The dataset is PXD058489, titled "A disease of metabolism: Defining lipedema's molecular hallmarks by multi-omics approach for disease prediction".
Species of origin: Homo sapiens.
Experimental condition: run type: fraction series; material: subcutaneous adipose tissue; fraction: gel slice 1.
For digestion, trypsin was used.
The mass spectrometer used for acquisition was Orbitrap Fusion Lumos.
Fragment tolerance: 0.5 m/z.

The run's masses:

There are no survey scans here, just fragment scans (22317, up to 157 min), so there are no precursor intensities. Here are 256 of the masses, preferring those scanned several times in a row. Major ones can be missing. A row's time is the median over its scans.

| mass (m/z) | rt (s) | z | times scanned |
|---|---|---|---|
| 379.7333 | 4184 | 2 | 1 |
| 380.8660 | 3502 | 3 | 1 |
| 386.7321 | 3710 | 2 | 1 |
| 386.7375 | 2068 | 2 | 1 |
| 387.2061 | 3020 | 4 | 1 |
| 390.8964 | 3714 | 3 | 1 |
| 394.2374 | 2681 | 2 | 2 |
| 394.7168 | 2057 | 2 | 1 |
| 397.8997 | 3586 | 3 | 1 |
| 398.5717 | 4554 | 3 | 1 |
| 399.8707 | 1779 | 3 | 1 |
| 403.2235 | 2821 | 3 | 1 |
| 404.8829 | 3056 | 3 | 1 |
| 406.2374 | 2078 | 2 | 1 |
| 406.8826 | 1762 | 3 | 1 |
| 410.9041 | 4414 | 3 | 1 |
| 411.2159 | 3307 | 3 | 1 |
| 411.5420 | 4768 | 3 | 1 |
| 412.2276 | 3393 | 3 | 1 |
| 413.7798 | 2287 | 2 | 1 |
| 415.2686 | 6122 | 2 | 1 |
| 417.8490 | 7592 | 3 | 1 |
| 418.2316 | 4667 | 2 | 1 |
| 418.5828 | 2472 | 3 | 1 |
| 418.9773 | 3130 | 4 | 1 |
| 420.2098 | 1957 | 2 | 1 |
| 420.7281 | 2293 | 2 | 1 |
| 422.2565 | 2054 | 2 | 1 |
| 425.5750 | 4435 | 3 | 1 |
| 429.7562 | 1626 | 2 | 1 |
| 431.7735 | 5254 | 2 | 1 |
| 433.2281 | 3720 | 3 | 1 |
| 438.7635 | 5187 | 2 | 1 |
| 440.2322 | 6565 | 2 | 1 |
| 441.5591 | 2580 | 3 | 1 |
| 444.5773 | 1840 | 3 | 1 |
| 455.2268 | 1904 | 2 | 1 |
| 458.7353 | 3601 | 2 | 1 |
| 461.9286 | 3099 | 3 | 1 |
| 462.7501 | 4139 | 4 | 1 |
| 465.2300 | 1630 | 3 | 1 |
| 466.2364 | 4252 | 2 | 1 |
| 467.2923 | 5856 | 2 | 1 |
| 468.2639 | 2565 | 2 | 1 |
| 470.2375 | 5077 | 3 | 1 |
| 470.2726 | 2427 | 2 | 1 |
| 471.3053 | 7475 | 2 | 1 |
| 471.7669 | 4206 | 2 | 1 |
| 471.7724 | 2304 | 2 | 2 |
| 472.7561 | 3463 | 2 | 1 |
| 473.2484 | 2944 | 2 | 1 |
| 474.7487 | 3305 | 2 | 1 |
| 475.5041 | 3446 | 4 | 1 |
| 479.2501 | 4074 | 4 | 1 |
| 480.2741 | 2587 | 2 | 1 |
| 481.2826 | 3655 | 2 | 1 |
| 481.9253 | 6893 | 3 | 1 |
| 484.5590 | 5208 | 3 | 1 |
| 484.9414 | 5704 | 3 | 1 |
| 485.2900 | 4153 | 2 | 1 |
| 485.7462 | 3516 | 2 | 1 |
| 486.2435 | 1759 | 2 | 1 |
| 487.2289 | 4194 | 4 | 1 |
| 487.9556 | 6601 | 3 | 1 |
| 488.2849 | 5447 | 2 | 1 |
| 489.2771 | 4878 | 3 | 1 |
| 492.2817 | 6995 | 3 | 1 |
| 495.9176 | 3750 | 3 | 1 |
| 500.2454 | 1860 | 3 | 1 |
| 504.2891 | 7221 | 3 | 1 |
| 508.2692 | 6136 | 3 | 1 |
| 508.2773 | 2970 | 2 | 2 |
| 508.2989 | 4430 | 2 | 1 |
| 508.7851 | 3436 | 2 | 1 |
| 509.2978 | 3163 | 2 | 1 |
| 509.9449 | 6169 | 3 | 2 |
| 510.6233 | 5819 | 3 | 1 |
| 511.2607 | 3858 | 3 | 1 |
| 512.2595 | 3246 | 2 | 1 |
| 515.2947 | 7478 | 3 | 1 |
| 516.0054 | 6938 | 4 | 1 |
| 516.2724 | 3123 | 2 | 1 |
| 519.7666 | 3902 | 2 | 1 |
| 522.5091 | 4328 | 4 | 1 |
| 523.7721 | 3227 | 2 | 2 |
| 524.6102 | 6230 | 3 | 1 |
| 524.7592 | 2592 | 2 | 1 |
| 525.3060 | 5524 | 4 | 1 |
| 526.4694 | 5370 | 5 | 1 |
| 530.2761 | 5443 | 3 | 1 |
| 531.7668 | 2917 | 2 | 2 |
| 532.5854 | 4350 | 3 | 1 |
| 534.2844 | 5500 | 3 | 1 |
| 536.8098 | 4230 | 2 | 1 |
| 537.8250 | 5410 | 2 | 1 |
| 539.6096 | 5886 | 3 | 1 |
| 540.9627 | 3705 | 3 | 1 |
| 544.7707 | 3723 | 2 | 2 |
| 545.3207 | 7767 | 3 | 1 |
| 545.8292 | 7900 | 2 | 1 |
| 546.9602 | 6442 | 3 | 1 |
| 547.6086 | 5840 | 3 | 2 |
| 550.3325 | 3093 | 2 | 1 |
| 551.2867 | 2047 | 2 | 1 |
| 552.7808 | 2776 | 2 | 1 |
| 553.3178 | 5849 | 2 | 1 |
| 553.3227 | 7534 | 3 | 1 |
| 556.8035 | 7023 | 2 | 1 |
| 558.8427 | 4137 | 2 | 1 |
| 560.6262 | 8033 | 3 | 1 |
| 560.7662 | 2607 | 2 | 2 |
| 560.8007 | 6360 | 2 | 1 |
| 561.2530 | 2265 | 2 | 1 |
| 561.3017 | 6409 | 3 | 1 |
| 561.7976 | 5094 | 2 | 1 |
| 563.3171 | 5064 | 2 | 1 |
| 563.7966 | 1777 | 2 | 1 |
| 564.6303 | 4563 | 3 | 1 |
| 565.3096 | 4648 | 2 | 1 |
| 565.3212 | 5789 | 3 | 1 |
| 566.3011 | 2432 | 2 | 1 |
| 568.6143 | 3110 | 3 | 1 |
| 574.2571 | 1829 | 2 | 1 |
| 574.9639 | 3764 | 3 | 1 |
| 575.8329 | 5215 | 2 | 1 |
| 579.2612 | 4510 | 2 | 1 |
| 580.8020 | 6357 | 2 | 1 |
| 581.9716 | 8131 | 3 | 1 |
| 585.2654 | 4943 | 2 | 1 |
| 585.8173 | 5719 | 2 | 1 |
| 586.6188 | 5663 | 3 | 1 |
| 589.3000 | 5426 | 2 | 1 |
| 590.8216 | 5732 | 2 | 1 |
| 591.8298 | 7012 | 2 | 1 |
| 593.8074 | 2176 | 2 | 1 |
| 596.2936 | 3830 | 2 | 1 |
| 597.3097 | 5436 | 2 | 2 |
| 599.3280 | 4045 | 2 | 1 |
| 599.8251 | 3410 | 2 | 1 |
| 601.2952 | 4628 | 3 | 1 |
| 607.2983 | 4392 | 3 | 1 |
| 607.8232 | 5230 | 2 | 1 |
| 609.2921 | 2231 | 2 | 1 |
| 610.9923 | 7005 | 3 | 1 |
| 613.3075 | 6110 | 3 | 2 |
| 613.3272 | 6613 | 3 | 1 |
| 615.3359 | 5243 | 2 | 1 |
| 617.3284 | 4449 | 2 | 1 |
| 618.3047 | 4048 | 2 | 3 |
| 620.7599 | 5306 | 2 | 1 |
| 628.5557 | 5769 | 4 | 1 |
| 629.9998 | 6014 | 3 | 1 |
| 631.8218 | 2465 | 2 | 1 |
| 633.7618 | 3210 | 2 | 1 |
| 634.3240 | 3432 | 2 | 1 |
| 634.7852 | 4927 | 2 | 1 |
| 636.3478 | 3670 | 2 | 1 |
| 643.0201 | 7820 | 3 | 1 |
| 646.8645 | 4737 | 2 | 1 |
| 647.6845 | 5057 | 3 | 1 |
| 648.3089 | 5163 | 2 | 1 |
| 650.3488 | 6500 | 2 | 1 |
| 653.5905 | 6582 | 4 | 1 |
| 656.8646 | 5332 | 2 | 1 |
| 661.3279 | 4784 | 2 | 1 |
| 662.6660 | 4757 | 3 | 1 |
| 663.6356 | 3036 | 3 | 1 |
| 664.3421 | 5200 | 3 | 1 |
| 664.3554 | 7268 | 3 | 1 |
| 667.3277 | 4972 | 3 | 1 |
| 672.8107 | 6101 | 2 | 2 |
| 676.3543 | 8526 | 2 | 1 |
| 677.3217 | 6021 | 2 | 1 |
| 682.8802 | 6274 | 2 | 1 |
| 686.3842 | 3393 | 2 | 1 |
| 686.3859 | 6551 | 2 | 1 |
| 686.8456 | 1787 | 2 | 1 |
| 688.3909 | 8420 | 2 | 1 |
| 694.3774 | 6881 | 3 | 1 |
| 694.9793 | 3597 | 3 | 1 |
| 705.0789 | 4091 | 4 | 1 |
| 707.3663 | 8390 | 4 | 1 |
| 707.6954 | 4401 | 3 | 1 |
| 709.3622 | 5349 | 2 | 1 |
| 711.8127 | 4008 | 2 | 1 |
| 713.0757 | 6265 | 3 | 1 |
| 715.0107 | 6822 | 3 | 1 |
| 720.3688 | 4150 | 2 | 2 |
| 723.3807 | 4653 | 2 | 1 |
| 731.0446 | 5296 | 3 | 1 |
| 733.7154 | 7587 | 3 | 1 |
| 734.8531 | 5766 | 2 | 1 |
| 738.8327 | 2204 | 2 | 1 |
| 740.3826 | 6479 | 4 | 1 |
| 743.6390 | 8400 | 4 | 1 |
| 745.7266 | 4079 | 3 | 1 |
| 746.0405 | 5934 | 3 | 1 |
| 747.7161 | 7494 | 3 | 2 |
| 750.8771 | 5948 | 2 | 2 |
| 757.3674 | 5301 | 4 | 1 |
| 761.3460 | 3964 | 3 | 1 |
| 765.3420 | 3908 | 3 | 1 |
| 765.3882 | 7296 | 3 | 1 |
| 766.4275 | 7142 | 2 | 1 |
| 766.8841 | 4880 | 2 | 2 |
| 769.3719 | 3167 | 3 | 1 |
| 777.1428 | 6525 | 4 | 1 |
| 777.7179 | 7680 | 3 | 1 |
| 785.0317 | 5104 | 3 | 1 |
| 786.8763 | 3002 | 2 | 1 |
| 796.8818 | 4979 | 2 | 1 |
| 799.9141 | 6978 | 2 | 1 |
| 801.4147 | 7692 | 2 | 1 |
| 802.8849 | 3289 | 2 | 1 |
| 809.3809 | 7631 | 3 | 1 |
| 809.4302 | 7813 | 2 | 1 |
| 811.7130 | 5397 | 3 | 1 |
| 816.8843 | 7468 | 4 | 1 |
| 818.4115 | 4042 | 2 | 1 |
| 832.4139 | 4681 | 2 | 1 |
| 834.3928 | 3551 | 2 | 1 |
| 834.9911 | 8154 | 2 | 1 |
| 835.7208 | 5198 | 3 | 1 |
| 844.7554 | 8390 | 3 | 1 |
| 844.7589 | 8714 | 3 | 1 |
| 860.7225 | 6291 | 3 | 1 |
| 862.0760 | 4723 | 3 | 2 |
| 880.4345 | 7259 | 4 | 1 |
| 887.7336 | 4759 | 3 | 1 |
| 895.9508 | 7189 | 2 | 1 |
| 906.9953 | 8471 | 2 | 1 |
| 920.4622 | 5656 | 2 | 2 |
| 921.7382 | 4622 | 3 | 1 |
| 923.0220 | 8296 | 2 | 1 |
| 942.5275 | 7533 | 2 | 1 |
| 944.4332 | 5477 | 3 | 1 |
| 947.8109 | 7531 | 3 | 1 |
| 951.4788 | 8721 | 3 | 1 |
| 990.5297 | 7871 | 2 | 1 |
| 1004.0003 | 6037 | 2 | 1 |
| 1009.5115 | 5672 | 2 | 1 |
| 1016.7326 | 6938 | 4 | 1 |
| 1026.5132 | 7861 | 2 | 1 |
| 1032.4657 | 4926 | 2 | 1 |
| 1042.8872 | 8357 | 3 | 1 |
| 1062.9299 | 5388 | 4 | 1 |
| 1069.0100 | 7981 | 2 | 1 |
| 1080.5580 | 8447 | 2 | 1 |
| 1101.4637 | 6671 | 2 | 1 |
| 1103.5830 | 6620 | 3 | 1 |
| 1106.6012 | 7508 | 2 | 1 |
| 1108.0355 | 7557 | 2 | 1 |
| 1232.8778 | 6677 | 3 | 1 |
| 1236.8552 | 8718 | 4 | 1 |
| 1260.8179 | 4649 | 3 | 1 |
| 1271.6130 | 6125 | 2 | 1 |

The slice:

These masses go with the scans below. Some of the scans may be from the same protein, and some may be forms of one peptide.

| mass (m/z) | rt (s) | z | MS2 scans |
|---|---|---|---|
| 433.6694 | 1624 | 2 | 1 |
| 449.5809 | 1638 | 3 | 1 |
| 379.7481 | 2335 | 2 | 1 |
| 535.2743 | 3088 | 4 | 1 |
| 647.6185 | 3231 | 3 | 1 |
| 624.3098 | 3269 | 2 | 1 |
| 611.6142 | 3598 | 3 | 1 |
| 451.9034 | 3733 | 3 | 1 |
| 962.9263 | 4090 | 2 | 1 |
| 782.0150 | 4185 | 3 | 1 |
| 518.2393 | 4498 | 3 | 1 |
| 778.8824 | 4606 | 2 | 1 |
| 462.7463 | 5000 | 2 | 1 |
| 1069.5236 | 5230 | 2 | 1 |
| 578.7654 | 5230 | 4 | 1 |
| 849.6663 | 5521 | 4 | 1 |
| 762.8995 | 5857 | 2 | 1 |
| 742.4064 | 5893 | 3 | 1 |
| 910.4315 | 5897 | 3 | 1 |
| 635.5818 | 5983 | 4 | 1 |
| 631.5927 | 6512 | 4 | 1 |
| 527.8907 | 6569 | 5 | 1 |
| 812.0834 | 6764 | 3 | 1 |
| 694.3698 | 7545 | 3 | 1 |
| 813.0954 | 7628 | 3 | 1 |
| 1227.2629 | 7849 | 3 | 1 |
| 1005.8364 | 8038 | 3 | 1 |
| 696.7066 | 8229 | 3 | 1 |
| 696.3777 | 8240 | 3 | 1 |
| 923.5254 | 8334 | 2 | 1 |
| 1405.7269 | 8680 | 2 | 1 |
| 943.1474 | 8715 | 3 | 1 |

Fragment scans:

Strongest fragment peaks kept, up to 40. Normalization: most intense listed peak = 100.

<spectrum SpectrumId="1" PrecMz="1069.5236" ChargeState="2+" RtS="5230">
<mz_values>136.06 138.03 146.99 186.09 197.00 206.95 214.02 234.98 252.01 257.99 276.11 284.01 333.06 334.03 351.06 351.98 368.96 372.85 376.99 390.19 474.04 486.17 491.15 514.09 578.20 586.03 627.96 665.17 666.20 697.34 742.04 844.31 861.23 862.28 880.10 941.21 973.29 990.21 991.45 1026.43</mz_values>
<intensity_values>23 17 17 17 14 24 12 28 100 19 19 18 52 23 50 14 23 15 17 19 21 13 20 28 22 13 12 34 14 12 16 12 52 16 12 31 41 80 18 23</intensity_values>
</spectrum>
Marked peaks:
136.06: immonium Y
146.99: y1
234.98: b2-NH3
252.01: b2
276.11: y2
333.06: b3-H2O
351.06: b3
351.98: b3 isotope
390.19: y3
474.04: y4-NH3
486.17: a4
491.15: y4
514.09: b4
578.20: y5
665.17: y6
666.20: y6 isotope
844.31: y8-NH3
861.23: y8
862.28: y8 isotope
Top candidate: HNVYIN[Deamidated]GITYTPVSSTNEK (0.95)

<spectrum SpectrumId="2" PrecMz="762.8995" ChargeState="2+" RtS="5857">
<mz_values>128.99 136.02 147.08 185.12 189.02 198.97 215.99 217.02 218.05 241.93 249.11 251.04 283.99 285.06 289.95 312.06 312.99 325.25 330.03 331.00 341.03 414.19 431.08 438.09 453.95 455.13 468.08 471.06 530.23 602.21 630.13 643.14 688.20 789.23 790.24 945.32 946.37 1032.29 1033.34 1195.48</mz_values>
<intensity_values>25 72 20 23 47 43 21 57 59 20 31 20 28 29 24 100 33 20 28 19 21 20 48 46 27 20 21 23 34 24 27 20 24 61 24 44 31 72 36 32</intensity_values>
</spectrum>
Marked peaks:
128.99: y1-H2O
136.02: immonium Y
147.08: y1
189.02: a2
198.97: b2-H2O
217.02: b2
218.05: y2
312.06: b3-H2O
330.03: b3
414.19: y4-NH3
431.08: y4
530.23: y5
688.20: y7
789.23: y8
790.24: y8 isotope
945.32: y10
946.37: y10 isotope
1032.29: y11
1033.34: y11 isotope
1195.48: y12
Top candidate: DTIYSGVTSAVNVAK (0.99)

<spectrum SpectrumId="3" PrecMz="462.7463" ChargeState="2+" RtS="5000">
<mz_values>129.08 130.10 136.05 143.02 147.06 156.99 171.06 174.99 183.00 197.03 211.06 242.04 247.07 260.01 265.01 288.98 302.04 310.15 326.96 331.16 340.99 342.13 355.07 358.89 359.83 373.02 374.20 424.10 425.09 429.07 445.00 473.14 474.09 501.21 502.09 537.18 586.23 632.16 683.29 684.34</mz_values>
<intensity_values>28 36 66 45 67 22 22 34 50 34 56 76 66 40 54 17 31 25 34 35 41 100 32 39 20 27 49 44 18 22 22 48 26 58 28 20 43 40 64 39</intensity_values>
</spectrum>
Marked peaks:
129.08: y1-H2O
136.05: immonium Y
147.06: y1
260.01: y2
265.01: a2
331.16: y3
424.10: b3
501.21: y5
632.16: y6
Top candidate: EYMGLAIK (0.95)

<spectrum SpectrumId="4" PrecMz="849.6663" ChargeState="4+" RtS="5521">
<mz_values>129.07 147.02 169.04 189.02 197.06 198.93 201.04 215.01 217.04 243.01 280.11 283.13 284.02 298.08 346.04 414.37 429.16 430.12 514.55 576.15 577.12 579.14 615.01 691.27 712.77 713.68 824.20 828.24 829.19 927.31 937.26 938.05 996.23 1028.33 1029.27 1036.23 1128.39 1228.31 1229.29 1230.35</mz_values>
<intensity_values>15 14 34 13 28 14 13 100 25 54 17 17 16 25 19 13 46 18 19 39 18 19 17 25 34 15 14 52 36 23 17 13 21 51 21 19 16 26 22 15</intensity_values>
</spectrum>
Marked peaks:
147.02: y1
215.01: a2
243.01: b2
346.04: y6^2
429.16: y4
430.12: y4 isotope
514.55: y9^2
576.15: y5
577.12: y5 isotope
691.27: y6
712.77: y13^2
828.24: y7
927.31: y8
1028.33: y9
1029.27: y9 isotope
Top candidate: LESEETM[Oxidation]VLEAHDAQGDVPVTVTVHDFPGKK with an M+1 precursor (0.85)

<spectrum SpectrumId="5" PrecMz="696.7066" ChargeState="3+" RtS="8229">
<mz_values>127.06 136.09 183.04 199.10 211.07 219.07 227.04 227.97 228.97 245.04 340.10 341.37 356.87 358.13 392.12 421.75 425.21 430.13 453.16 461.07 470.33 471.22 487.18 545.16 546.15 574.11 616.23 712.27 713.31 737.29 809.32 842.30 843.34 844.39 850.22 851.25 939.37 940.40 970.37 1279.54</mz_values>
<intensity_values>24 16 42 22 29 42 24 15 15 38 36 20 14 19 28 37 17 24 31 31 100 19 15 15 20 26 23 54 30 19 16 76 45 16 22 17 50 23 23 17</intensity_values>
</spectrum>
Marked peaks: -
Top candidate: not identified

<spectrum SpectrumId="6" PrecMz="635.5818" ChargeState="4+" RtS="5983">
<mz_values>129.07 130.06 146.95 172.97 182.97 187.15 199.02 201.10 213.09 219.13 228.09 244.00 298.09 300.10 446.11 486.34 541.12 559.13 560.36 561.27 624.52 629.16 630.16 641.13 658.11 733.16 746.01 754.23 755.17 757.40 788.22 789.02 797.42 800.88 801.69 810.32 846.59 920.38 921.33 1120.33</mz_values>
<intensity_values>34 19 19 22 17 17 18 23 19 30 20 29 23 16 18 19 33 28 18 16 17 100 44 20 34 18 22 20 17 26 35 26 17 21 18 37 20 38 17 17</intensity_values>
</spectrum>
Marked peaks: -
Top candidate: none found

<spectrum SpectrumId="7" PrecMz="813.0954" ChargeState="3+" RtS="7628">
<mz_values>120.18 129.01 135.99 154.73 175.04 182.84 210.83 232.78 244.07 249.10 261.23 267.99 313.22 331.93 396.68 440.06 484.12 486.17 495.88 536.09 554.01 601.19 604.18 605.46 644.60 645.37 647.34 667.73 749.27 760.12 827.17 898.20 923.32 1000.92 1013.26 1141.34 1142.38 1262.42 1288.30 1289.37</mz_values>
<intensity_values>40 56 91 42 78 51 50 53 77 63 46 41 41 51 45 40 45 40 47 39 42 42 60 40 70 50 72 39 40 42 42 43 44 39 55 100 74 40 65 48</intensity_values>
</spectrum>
Marked peaks:
129.01: a1 or y1-H2O
135.99: immonium Y
331.93: y3
495.88: b4
644.60: b11^2
647.34: y6
760.12: y7
827.17: b7
898.20: b8
923.32: y8
1013.26: b9
1141.34: b10 or y20^2
1288.30: b11
1289.37: b11 isotope
Top candidate: RPELTETADQFILYLGSK[Carbamyl]NAK (0.90)

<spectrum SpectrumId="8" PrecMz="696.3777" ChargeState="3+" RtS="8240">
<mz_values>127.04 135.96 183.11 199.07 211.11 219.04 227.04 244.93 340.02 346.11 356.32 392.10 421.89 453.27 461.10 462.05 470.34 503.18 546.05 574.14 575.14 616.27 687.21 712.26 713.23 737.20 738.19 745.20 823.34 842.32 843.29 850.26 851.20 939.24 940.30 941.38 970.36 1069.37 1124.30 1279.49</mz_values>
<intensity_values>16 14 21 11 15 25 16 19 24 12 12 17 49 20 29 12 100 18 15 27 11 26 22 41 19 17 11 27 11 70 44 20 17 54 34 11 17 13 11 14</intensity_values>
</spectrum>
Marked peaks:
135.96: immonium Y
211.11: b2
244.93: y2-NH3
340.02: b3-H2O
421.89: y7^2
470.34: y8^2
503.18: y4
574.14: b5
575.14: b5 isotope
616.27: y5
687.21: b6
745.20: y6
842.32: y7
843.29: y7 isotope
850.26: b7
939.24: y8 or y17^2
Top candidate: IPFTDIYIGGAPPEILQSR (0.99)

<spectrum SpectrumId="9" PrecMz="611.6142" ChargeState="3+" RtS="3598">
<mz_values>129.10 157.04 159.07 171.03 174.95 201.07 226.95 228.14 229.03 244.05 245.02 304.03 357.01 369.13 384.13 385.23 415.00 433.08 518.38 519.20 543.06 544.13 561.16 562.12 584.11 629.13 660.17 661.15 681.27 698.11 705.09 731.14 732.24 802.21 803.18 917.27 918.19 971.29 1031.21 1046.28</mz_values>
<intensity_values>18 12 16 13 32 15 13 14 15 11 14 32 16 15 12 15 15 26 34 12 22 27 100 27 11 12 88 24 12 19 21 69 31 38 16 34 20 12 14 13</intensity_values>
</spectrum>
Marked peaks:
157.04: y1-H2O
174.95: y1
201.07: a2
229.03: b2
304.03: y2
357.01: b3
385.23: b9-H2O^2
415.00: y3-H2O
433.08: y3
544.13: y4-NH3
561.16: y4
562.12: y4 isotope
629.13: b7
660.17: y5
661.15: y5 isotope
698.11: b8-H2O
731.14: y6
732.24: y6 isotope
802.21: y7
803.18: y7 isotope
917.27: y8
918.19: y8 isotope
1031.21: b11
1046.28: y9
Top candidate: LDQGSGASAEDAAVQEER (0.99)

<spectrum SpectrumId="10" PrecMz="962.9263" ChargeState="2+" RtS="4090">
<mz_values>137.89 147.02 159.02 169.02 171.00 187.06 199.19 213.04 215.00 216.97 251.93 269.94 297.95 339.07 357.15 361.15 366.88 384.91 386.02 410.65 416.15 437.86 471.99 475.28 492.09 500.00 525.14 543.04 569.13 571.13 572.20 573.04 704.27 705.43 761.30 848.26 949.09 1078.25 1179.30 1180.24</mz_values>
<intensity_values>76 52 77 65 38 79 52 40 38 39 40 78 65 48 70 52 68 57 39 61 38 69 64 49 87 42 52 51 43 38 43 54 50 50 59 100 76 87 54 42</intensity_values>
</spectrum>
Marked peaks:
147.02: y1
159.02: a2
169.02: b2-H2O
187.06: b2
297.95: b3-H2O
361.15: y3
384.91: b4-H2O
475.28: y9^2
492.09: y4
543.04: b6-H2O
704.27: y6
761.30: y7
848.26: y8
949.09: y9
1078.25: y10
1179.30: y11
1180.24: y11 isotope
Top candidate: EGESASNATETSGPDMTIK (0.99)

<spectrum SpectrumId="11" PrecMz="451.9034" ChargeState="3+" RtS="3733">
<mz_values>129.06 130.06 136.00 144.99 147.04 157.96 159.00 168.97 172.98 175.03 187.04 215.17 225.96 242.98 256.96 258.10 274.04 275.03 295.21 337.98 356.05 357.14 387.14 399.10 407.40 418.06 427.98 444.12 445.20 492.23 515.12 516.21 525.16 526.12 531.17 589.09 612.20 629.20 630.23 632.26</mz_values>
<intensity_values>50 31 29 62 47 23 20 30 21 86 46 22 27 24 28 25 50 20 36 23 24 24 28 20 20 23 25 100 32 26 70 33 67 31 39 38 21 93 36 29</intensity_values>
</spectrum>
Marked peaks: -
Top candidate: unidentified

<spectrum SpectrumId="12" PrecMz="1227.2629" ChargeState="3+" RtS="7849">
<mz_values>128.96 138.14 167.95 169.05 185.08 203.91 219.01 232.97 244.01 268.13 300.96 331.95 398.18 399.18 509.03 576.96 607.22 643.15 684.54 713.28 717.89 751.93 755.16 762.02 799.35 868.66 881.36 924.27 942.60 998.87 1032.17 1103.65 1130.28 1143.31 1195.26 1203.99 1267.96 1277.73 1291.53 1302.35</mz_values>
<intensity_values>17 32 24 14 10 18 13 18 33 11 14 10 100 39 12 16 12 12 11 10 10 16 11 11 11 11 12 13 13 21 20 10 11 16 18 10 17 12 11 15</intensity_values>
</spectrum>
Marked peaks:
128.96: y1-H2O
185.08: b2
244.01: y2
300.96: y3
331.95: b3
398.18: y4
509.03: y5-NH3
755.16: y8
799.35: b7-NH3 or y22^3
1195.26: y12
Top candidate: LAM[Oxidation]LQNELEGLGDIFHPM[Oxidation]NAEEQAQLAASQPGPK (0.90)

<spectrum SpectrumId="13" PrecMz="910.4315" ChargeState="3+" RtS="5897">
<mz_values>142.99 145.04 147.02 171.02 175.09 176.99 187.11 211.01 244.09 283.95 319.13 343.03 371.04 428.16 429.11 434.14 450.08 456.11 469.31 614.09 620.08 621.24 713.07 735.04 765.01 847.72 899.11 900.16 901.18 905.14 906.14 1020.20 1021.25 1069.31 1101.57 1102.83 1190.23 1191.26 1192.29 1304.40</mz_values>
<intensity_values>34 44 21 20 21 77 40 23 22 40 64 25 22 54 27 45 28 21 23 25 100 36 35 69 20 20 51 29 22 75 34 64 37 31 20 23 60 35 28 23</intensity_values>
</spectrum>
Marked peaks: -
Top candidate: no confident match

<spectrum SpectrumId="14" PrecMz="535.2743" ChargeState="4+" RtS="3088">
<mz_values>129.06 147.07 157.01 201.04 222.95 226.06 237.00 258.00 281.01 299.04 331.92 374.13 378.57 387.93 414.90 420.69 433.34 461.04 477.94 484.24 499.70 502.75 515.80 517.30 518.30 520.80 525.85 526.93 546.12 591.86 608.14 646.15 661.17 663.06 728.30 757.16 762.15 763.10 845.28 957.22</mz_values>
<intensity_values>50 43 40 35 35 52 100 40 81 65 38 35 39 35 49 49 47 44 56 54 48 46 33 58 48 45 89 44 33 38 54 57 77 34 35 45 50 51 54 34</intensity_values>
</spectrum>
Marked peaks:
147.07: y1
237.00: b2
387.93: y3 or y6^2
484.24: b9^2
517.30: y4
646.15: y5
845.28: y7
Top candidate: VHSESDKAITPQAQEELQK (0.90)

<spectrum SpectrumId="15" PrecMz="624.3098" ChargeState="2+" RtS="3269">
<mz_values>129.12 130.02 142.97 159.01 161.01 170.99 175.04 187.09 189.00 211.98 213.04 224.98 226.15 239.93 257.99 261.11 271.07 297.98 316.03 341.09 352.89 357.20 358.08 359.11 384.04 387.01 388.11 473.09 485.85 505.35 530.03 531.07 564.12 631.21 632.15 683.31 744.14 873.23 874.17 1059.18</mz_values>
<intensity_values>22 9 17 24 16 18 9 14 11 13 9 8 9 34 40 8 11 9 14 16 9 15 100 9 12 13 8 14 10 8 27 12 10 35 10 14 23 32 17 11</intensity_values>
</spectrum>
Marked peaks:
161.01: a2
170.99: b2-H2O
189.00: b2
257.99: b3-H2O
261.11: y2
316.03: y6^2
341.09: y3-NH3
358.08: y3
359.11: y3 isotope
473.09: y4
530.03: y5
531.07: y5 isotope
631.21: y6
632.15: y6 isotope
744.14: y7
873.23: y8
874.17: y8 isotope
Top candidate: STSVELTGDPNK (0.99)

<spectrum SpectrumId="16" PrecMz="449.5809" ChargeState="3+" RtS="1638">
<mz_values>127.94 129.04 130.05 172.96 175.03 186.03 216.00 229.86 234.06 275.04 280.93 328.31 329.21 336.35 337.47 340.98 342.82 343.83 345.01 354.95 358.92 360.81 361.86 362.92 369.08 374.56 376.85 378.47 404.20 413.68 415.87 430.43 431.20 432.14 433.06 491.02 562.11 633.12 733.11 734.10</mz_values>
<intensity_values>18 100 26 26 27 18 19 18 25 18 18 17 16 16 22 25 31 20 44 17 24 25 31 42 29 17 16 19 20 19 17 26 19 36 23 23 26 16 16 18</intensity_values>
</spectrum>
Marked peaks: -
Top candidate: no peptide assigned

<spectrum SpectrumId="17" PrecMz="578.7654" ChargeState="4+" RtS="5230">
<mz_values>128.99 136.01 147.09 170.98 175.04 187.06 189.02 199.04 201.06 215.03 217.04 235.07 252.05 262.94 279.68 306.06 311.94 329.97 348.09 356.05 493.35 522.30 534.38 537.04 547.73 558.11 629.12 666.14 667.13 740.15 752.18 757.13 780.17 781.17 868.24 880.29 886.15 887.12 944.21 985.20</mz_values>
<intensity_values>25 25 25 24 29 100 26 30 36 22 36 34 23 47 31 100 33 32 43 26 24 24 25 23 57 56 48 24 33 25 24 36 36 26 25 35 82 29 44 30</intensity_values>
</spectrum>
Marked peaks:
175.04: y1
189.02: a2
217.04: b2
279.68: y4^2
306.06: y2
348.09: b3
493.35: y8^2
558.11: y4
629.12: y5
740.15: y6-NH3
752.18: y13-H2O^2
757.13: y6
868.24: y7-H2O
886.15: y7
887.12: y7 isotope
985.20: y8
Top candidate: ESMDTINHASQLVEQAHDMR (0.90)

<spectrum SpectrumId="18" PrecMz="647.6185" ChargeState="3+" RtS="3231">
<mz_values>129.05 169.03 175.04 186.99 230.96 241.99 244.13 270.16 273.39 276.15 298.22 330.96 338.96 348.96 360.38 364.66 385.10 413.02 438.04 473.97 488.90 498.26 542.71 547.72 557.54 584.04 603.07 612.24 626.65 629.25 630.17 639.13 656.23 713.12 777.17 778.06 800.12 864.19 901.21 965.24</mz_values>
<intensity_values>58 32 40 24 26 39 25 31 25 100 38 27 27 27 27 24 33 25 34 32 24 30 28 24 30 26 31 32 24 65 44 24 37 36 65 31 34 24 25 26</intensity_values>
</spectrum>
Against scan 10, the neutral mass is about 16.00 Da heavier. Recurring here: scan 10's b2. Shifted by that mass: scan 10's y7 to 777.17, y8 to 864.19, y9 to 965.24.
Marked peaks:
129.05: y1-H2O
169.03: b2-H2O
186.99: b2
385.10: b4-H2O
488.90: b10^2
547.72: y10^2
777.17: y7
778.06: y7 isotope
864.19: y8
965.24: y9
Top candidate: EGESASNATETSGPDM[Oxidation]TIK (0.90)

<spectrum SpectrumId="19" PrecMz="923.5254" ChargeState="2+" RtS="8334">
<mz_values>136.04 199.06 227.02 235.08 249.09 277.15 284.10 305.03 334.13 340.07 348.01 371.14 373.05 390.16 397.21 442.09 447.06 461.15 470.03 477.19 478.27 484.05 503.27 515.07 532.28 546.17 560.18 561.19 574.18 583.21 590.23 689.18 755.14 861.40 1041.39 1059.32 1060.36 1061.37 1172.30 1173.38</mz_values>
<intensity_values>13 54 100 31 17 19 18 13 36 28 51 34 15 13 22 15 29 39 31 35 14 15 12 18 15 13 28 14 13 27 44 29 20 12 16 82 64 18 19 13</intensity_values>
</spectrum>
Marked peaks:
136.04: immonium Y
199.06: a2
227.02: b2
305.03: y3
340.07: b3
477.19: y5
478.27: y5 isotope
503.27: b4
546.17: a5
574.18: b5
590.23: y6
689.18: y7
861.40: y9
1041.39: b10 or y11-H2O
1059.32: y11
1060.36: y11 isotope
1172.30: y12
1173.38: y12 isotope
Top candidate: LLIYAVLPTGDVIGDSAK with an M+1 precursor (0.90)

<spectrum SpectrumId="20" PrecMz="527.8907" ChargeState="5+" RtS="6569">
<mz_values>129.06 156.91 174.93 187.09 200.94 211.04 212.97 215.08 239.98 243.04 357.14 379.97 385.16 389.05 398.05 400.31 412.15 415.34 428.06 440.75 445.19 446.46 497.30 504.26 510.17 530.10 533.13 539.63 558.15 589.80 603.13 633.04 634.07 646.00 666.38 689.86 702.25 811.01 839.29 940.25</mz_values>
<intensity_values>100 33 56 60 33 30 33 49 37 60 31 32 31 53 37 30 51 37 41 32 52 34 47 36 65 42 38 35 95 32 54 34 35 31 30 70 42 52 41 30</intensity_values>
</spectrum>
Marked peaks: -
Top candidate: none found

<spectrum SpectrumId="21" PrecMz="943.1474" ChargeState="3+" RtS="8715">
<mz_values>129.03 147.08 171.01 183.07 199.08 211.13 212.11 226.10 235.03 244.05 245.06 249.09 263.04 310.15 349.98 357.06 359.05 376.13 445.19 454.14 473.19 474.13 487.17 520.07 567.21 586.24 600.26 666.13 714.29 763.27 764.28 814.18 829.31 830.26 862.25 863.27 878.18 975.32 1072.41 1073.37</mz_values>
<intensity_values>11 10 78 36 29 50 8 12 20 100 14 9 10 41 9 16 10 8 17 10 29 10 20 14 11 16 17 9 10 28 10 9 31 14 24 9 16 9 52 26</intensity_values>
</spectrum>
Marked peaks:
129.03: y1-H2O
147.08: y1
171.01: a2
199.08: b2
226.10: y2-H2O
244.05: y2
359.05: y3
487.17: y4
600.26: y5
714.29: y12^2
763.27: y6
764.28: y6 isotope
862.25: y7
863.27: y7 isotope
878.18: b15^2
975.32: y8
1072.41: y9
1073.37: y9 isotope
Top candidate: VVSM[Oxidation]DENFHPLN[Deamidated]ELIPLVYIQDPK (0.45) or VVSM[Oxidation]DEN[Deamidated]FHPLNELIPLVYIQDPK (0.35)

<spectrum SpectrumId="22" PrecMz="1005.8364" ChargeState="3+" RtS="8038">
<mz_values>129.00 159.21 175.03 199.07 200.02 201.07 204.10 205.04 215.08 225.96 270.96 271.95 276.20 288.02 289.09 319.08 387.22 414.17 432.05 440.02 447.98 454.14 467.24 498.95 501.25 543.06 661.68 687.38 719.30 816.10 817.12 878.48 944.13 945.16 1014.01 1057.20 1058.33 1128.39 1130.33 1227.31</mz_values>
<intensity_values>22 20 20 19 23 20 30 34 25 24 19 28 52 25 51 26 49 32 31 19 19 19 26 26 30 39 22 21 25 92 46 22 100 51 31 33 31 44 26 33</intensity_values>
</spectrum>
Marked peaks:
175.03: y1
205.04: b2
270.96: y2-H2O
271.95: y2-NH3
276.20: b3
289.09: y2
319.08: a4
543.06: b6-H2O
719.30: y6
816.10: y7
817.12: y7 isotope
944.13: y9
945.16: y9 isotope
1057.20: y10
1128.39: y11
1227.31: y12
Top candidate: FGAALTVLGDVN[Deamidated]GDKLTDVAIGAPGEEDNR (0.60)

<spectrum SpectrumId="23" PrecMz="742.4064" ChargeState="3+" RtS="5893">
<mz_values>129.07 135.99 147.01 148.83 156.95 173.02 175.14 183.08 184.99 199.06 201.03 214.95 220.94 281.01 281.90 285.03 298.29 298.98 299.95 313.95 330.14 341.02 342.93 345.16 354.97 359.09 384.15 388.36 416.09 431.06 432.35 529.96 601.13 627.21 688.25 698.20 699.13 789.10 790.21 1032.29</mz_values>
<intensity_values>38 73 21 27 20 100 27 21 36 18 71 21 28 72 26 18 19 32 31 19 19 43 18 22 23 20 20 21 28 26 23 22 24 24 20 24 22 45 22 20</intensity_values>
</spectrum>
Relative to scan 2, the neutral mass is about 700.41 Da heavier. The peaks in common include that scan's y1, y4, y5, y7, y8 and y11.
Marked peaks:
135.99: immonium Y
147.01: y1
173.02: a2
201.03: b2
298.98: y3-H2O
313.95: b3
431.06: y4
529.96: y5
601.13: y6
688.25: y7
789.10: y8
790.21: y8 isotope
1032.29: y11
Top candidate: TVLTGTKDTIYSGVTSAVNVAK (0.90)

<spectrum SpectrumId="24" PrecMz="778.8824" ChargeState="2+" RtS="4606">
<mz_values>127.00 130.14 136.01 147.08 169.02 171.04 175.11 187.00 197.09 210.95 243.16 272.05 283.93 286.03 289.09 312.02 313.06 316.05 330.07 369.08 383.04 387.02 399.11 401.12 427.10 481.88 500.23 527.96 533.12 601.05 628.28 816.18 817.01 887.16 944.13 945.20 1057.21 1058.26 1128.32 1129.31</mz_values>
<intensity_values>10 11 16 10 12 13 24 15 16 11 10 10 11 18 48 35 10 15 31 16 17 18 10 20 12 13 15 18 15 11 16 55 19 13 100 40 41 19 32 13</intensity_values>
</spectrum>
Marked peaks:
175.11: y1
187.00: a2
197.09: b2-H2O
272.05: y2-NH3
289.09: y2
312.02: b3-H2O
330.07: b3
387.02: y3-NH3
401.12: a4
500.23: b5
533.12: y4
816.18: y7
817.01: y7 isotope
887.16: y8
944.13: y9
945.20: y9 isotope
1057.21: y10
1058.26: y10 isotope
1128.32: y11
1129.31: y11 isotope
Top candidate: LTDVAIGAPGEEDNR (0.99)

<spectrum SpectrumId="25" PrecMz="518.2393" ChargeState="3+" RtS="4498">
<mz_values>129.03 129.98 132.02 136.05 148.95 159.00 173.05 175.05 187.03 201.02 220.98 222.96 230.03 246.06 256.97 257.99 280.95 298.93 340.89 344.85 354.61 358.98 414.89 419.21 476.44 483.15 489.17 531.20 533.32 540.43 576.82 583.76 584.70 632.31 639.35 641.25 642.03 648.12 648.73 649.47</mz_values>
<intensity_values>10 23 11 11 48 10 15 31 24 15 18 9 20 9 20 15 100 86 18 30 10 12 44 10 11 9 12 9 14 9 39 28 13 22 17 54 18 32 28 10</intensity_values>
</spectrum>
Marked peaks:
173.05: a2 or b4^2
175.05: y1
201.02: b2
230.03: a3
476.44: b12^2
648.12: y14^2
Top candidate: EAGSGPPGGPGSESPNR (0.50)

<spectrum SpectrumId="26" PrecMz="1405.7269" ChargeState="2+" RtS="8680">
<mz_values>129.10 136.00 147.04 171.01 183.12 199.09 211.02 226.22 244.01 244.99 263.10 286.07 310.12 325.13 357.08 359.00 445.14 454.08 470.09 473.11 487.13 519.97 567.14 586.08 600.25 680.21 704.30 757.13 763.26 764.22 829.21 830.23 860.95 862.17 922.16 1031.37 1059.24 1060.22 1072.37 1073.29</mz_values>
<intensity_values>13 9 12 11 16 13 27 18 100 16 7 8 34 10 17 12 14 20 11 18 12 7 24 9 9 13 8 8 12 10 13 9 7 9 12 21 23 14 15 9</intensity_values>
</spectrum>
Marked peaks:
129.10: y1-H2O
136.00: immonium Y
147.04: y1
171.01: a2
199.09: b2
244.01: y2
286.07: b3
359.00: y3
470.09: y4-NH3
487.13: y4
600.25: y5
757.13: b7-H2O
763.26: y6
860.95: b15-H2O^2
862.17: y7
922.16: b8
1031.37: a9
1059.24: b9
1060.22: b9 isotope
1072.37: y9
1073.29: y9 isotope
Top candidate: VVSMDENFHPLNELIPLVYIQDPK (0.99)

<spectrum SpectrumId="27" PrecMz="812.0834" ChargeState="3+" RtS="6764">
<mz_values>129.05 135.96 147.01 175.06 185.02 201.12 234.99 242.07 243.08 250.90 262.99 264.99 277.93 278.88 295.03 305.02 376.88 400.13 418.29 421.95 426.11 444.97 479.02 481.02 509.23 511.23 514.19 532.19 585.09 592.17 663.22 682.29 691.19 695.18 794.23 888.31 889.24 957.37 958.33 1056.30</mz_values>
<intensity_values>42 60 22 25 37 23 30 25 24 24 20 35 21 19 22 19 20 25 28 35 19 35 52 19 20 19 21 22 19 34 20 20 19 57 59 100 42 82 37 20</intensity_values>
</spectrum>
Marked peaks:
129.05: y1-H2O
135.96: immonium Y
147.01: y1
264.99: a2
305.02: y3
400.13: y4-H2O
418.29: y4
479.02: b4-H2O or y8^2
514.19: y5-H2O
532.19: y5
585.09: y10^2
592.17: b5-H2O
663.22: b6-H2O
695.18: y6
794.23: b7 or y7
957.37: y8
958.33: y8 isotope
Top candidate: EYM[Oxidation]GLAIKNDNLVYVYNLGTK (0.90)

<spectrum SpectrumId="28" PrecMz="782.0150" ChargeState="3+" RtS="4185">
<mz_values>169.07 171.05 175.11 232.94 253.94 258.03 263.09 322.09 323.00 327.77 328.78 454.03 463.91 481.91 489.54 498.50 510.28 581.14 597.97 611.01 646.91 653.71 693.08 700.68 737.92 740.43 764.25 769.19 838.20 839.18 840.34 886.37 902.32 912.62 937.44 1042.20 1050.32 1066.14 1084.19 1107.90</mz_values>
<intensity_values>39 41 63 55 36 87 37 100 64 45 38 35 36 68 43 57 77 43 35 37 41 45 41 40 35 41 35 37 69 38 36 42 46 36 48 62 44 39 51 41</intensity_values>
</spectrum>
Marked peaks:
175.11: y1
322.09: y2
693.08: b6
700.68: y12^2
769.19: y13^2
886.37: b16^2
902.32: y7
1107.90: y19^2
Top candidate: ESM[Oxidation]DTINHASQLVEQAHDM[Oxidation]R (0.90)

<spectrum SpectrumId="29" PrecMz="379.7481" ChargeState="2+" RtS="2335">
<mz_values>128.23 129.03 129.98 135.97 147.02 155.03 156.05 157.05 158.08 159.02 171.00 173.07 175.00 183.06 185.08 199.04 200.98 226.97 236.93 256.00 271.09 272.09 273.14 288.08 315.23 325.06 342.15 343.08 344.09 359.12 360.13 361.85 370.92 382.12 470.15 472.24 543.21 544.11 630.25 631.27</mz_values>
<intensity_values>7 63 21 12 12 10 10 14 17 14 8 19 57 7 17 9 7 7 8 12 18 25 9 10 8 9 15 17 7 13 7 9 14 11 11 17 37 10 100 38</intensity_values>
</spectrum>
Marked peaks:
157.05: y1-H2O
175.00: y1
199.04: b2-NH3
271.09: y2-NH3
272.09: y5^2
288.08: y2
342.15: y3-NH3
359.12: y3
370.92: precursor-H2O^2
382.12: b4-H2O
472.24: y4
543.21: y5
544.11: y5 isotope
630.25: y6
631.27: y6 isotope
Top candidate: KSALALR (0.99)

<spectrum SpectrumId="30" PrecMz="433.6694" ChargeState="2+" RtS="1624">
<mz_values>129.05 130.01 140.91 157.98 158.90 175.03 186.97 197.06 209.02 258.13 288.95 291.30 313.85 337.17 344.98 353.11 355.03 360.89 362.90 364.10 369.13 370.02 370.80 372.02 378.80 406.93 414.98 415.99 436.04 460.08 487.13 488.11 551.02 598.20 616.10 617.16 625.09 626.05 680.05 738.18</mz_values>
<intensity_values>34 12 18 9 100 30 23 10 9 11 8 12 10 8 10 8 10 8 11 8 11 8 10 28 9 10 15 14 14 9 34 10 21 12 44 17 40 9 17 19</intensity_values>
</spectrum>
Marked peaks:
157.98: y1-NH3
158.90: a2
175.03: y1
186.97: b2
288.95: y2
436.04: y3
551.02: y4
680.05: y5
Top candidate: DAEDM[Oxidation]NR (0.99)

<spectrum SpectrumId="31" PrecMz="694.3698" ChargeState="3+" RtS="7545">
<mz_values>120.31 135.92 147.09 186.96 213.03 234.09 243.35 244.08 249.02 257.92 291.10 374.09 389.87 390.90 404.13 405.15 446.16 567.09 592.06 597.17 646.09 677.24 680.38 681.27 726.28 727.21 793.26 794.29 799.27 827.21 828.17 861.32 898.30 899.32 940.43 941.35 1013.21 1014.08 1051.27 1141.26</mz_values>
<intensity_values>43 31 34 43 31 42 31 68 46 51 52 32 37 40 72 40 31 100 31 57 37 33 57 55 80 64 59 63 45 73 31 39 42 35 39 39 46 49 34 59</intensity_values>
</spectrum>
Relative to scan 7, this peptide measures about 356.18 Da lighter. Recurring here: scan 7's b7, b8 and b9. Shifted by that mass: that scan's y6 to 291.10 (y3 here), y7 to 404.13 (y4 here), y8 to 567.09 (y5 here).
Marked peaks:
135.92: immonium Y
147.09: y1
234.09: y2
291.10: y3
404.13: y4
567.09: y5
592.06: y10^2
597.17: b5
680.38: y6
726.28: b6
793.26: y7 or y14^2
827.21: b7
828.17: b7 isotope
898.30: b8
940.43: y8
1013.21: b9
1141.26: b10
Top candidate: RPELTETADQFILYLGSK (0.99)

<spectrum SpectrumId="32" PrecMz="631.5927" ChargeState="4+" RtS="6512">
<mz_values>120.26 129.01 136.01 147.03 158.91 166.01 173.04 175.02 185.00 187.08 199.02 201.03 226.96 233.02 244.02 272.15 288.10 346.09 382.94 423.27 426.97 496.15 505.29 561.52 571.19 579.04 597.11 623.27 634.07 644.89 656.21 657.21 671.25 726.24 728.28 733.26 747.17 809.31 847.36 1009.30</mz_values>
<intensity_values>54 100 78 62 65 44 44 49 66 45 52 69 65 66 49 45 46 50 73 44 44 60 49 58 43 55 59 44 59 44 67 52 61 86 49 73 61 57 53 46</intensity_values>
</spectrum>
Relative to scan 31, the neutral mass is about 442.25 Da heavier. Recurring here: that scan's b5, b6 and y1. Moved by the same mass: scan 31's y3 to 733.26 (y7 here), y5 to 1009.30 (y9 here).
Marked peaks:
129.01: a1 or y1-H2O
136.01: immonium Y
147.03: y1
346.09: y3
496.15: b4
571.19: y5-H2O or b10^2
597.11: b5
644.89: b11^2
726.24: b6
733.26: y7
809.31: b7-H2O
1009.30: y9
Top candidate: RPELTETADQFILYLGSKN[Deamidated]AKK (0.90)

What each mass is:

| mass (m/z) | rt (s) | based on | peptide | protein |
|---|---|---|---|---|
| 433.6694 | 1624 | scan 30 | DAEDM[Oxidation]NR | LAMA4 |
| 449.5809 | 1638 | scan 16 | unlabelled | - |
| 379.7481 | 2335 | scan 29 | KSALALR | PALM2AKAP2 |
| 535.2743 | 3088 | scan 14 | VHSESDKAITPQAQEELQK | - |
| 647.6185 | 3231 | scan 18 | EGESASNATETSGPDM[Oxidation]TIK | PALM2AKAP2 |
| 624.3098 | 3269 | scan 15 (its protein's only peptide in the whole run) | STSVELTGDPNK | HCAR2 (or a close relative) (rests on one peptide) |
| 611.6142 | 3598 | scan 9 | LDQGSGASAEDAAVQEER | PLIN4 |
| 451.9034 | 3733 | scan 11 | unlabelled | - |
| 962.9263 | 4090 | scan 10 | EGESASNATETSGPDMTIK | PALM2AKAP2 |
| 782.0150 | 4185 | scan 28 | ESM[Oxidation]DTINHASQLVEQAHDM[Oxidation]R | LAMA4 |
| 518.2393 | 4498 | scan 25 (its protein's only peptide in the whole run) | EAGSGPPGGPGSESPNR (only a guess) | IQSEC2, if the peptide is right (rests on one peptide) |
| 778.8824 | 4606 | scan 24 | LTDVAIGAPGEEDNR | ITGAM |
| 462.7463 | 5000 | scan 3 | EYMGLAIK | LAMA4 |
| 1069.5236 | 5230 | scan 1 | HNVYIN[Deamidated]GITYTPVSSTNEK | A2M |
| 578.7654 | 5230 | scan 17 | ESMDTINHASQLVEQAHDMR | LAMA4 |
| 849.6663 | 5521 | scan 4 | LESEETM[Oxidation]VLEAHDAQGDVPVTVTVHDFPGKK with an M+1 precursor | C3 |
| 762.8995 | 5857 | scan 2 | DTIYSGVTSAVNVAK | PLIN4 |
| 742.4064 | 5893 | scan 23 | TVLTGTKDTIYSGVTSAVNVAK | PLIN4 |
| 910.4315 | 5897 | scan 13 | unlabelled | - |
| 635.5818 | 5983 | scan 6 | unlabelled | - |
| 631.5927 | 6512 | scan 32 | RPELTETADQFILYLGSKN[Deamidated]AKK | LAMA4 |
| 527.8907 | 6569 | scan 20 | unlabelled | - |
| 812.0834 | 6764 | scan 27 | EYM[Oxidation]GLAIKNDNLVYVYNLGTK | LAMA4 |
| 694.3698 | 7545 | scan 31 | RPELTETADQFILYLGSK | LAMA4 |
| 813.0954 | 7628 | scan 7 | RPELTETADQFILYLGSK[Carbamyl]NAK | LAMA4 |
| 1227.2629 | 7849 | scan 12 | LAM[Oxidation]LQNELEGLGDIFHPM[Oxidation]NAEEQAQLAASQPGPK | PLIN4 |
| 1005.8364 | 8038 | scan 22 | FGAALTVLGDVN[Deamidated]GDKLTDVAIGAPGEEDNR (uncertain) | ITGAM, if the peptide is right |
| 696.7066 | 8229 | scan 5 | unlabelled | - |
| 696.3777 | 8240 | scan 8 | IPFTDIYIGGAPPEILQSR | LAMA4 |
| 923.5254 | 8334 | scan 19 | LLIYAVLPTGDVIGDSAK with an M+1 precursor | A2M |
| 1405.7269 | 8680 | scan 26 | VVSMDENFHPLNELIPLVYIQDPK | A2M |
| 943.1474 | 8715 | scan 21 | VVSM[Oxidation]DENFHPLN[Deamidated]ELIPLVYIQDPK (only a guess) | A2M, if the peptide is right |

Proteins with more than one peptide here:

- Scans 1, 19 and 26: 3 peptides of Alpha-2-macroglobulin (A2M, P01023). These scans cover residues 148-171, 540-557 and 646-664 of its 1474 residues. Scan 21 may belong here too.
- Scans 2, 9, 12 and 23: 4 peptides of Perilipin-4 (PLIN4, Q96Q06). These scans cover residues 625-646, 1149-1182 and 1248-1265 of its 1371 residues.
- Scans 3, 7, 8, 17, 27, 28, 30, 31 and 32: 8 peptides of Laminin subunit alpha-4 (LAMA4, Q16363). These scans cover residues 373-392, 501-507, 871-913 and 1168-1186 of its 1823 residues.
- Scans 10, 18 and 29: 2 peptides of PALM2-AKAP2 fusion protein (PALM2AKAP2, Q9Y2D5). These scans cover residues 176-194 and 1082-1088 of its 1103 residues.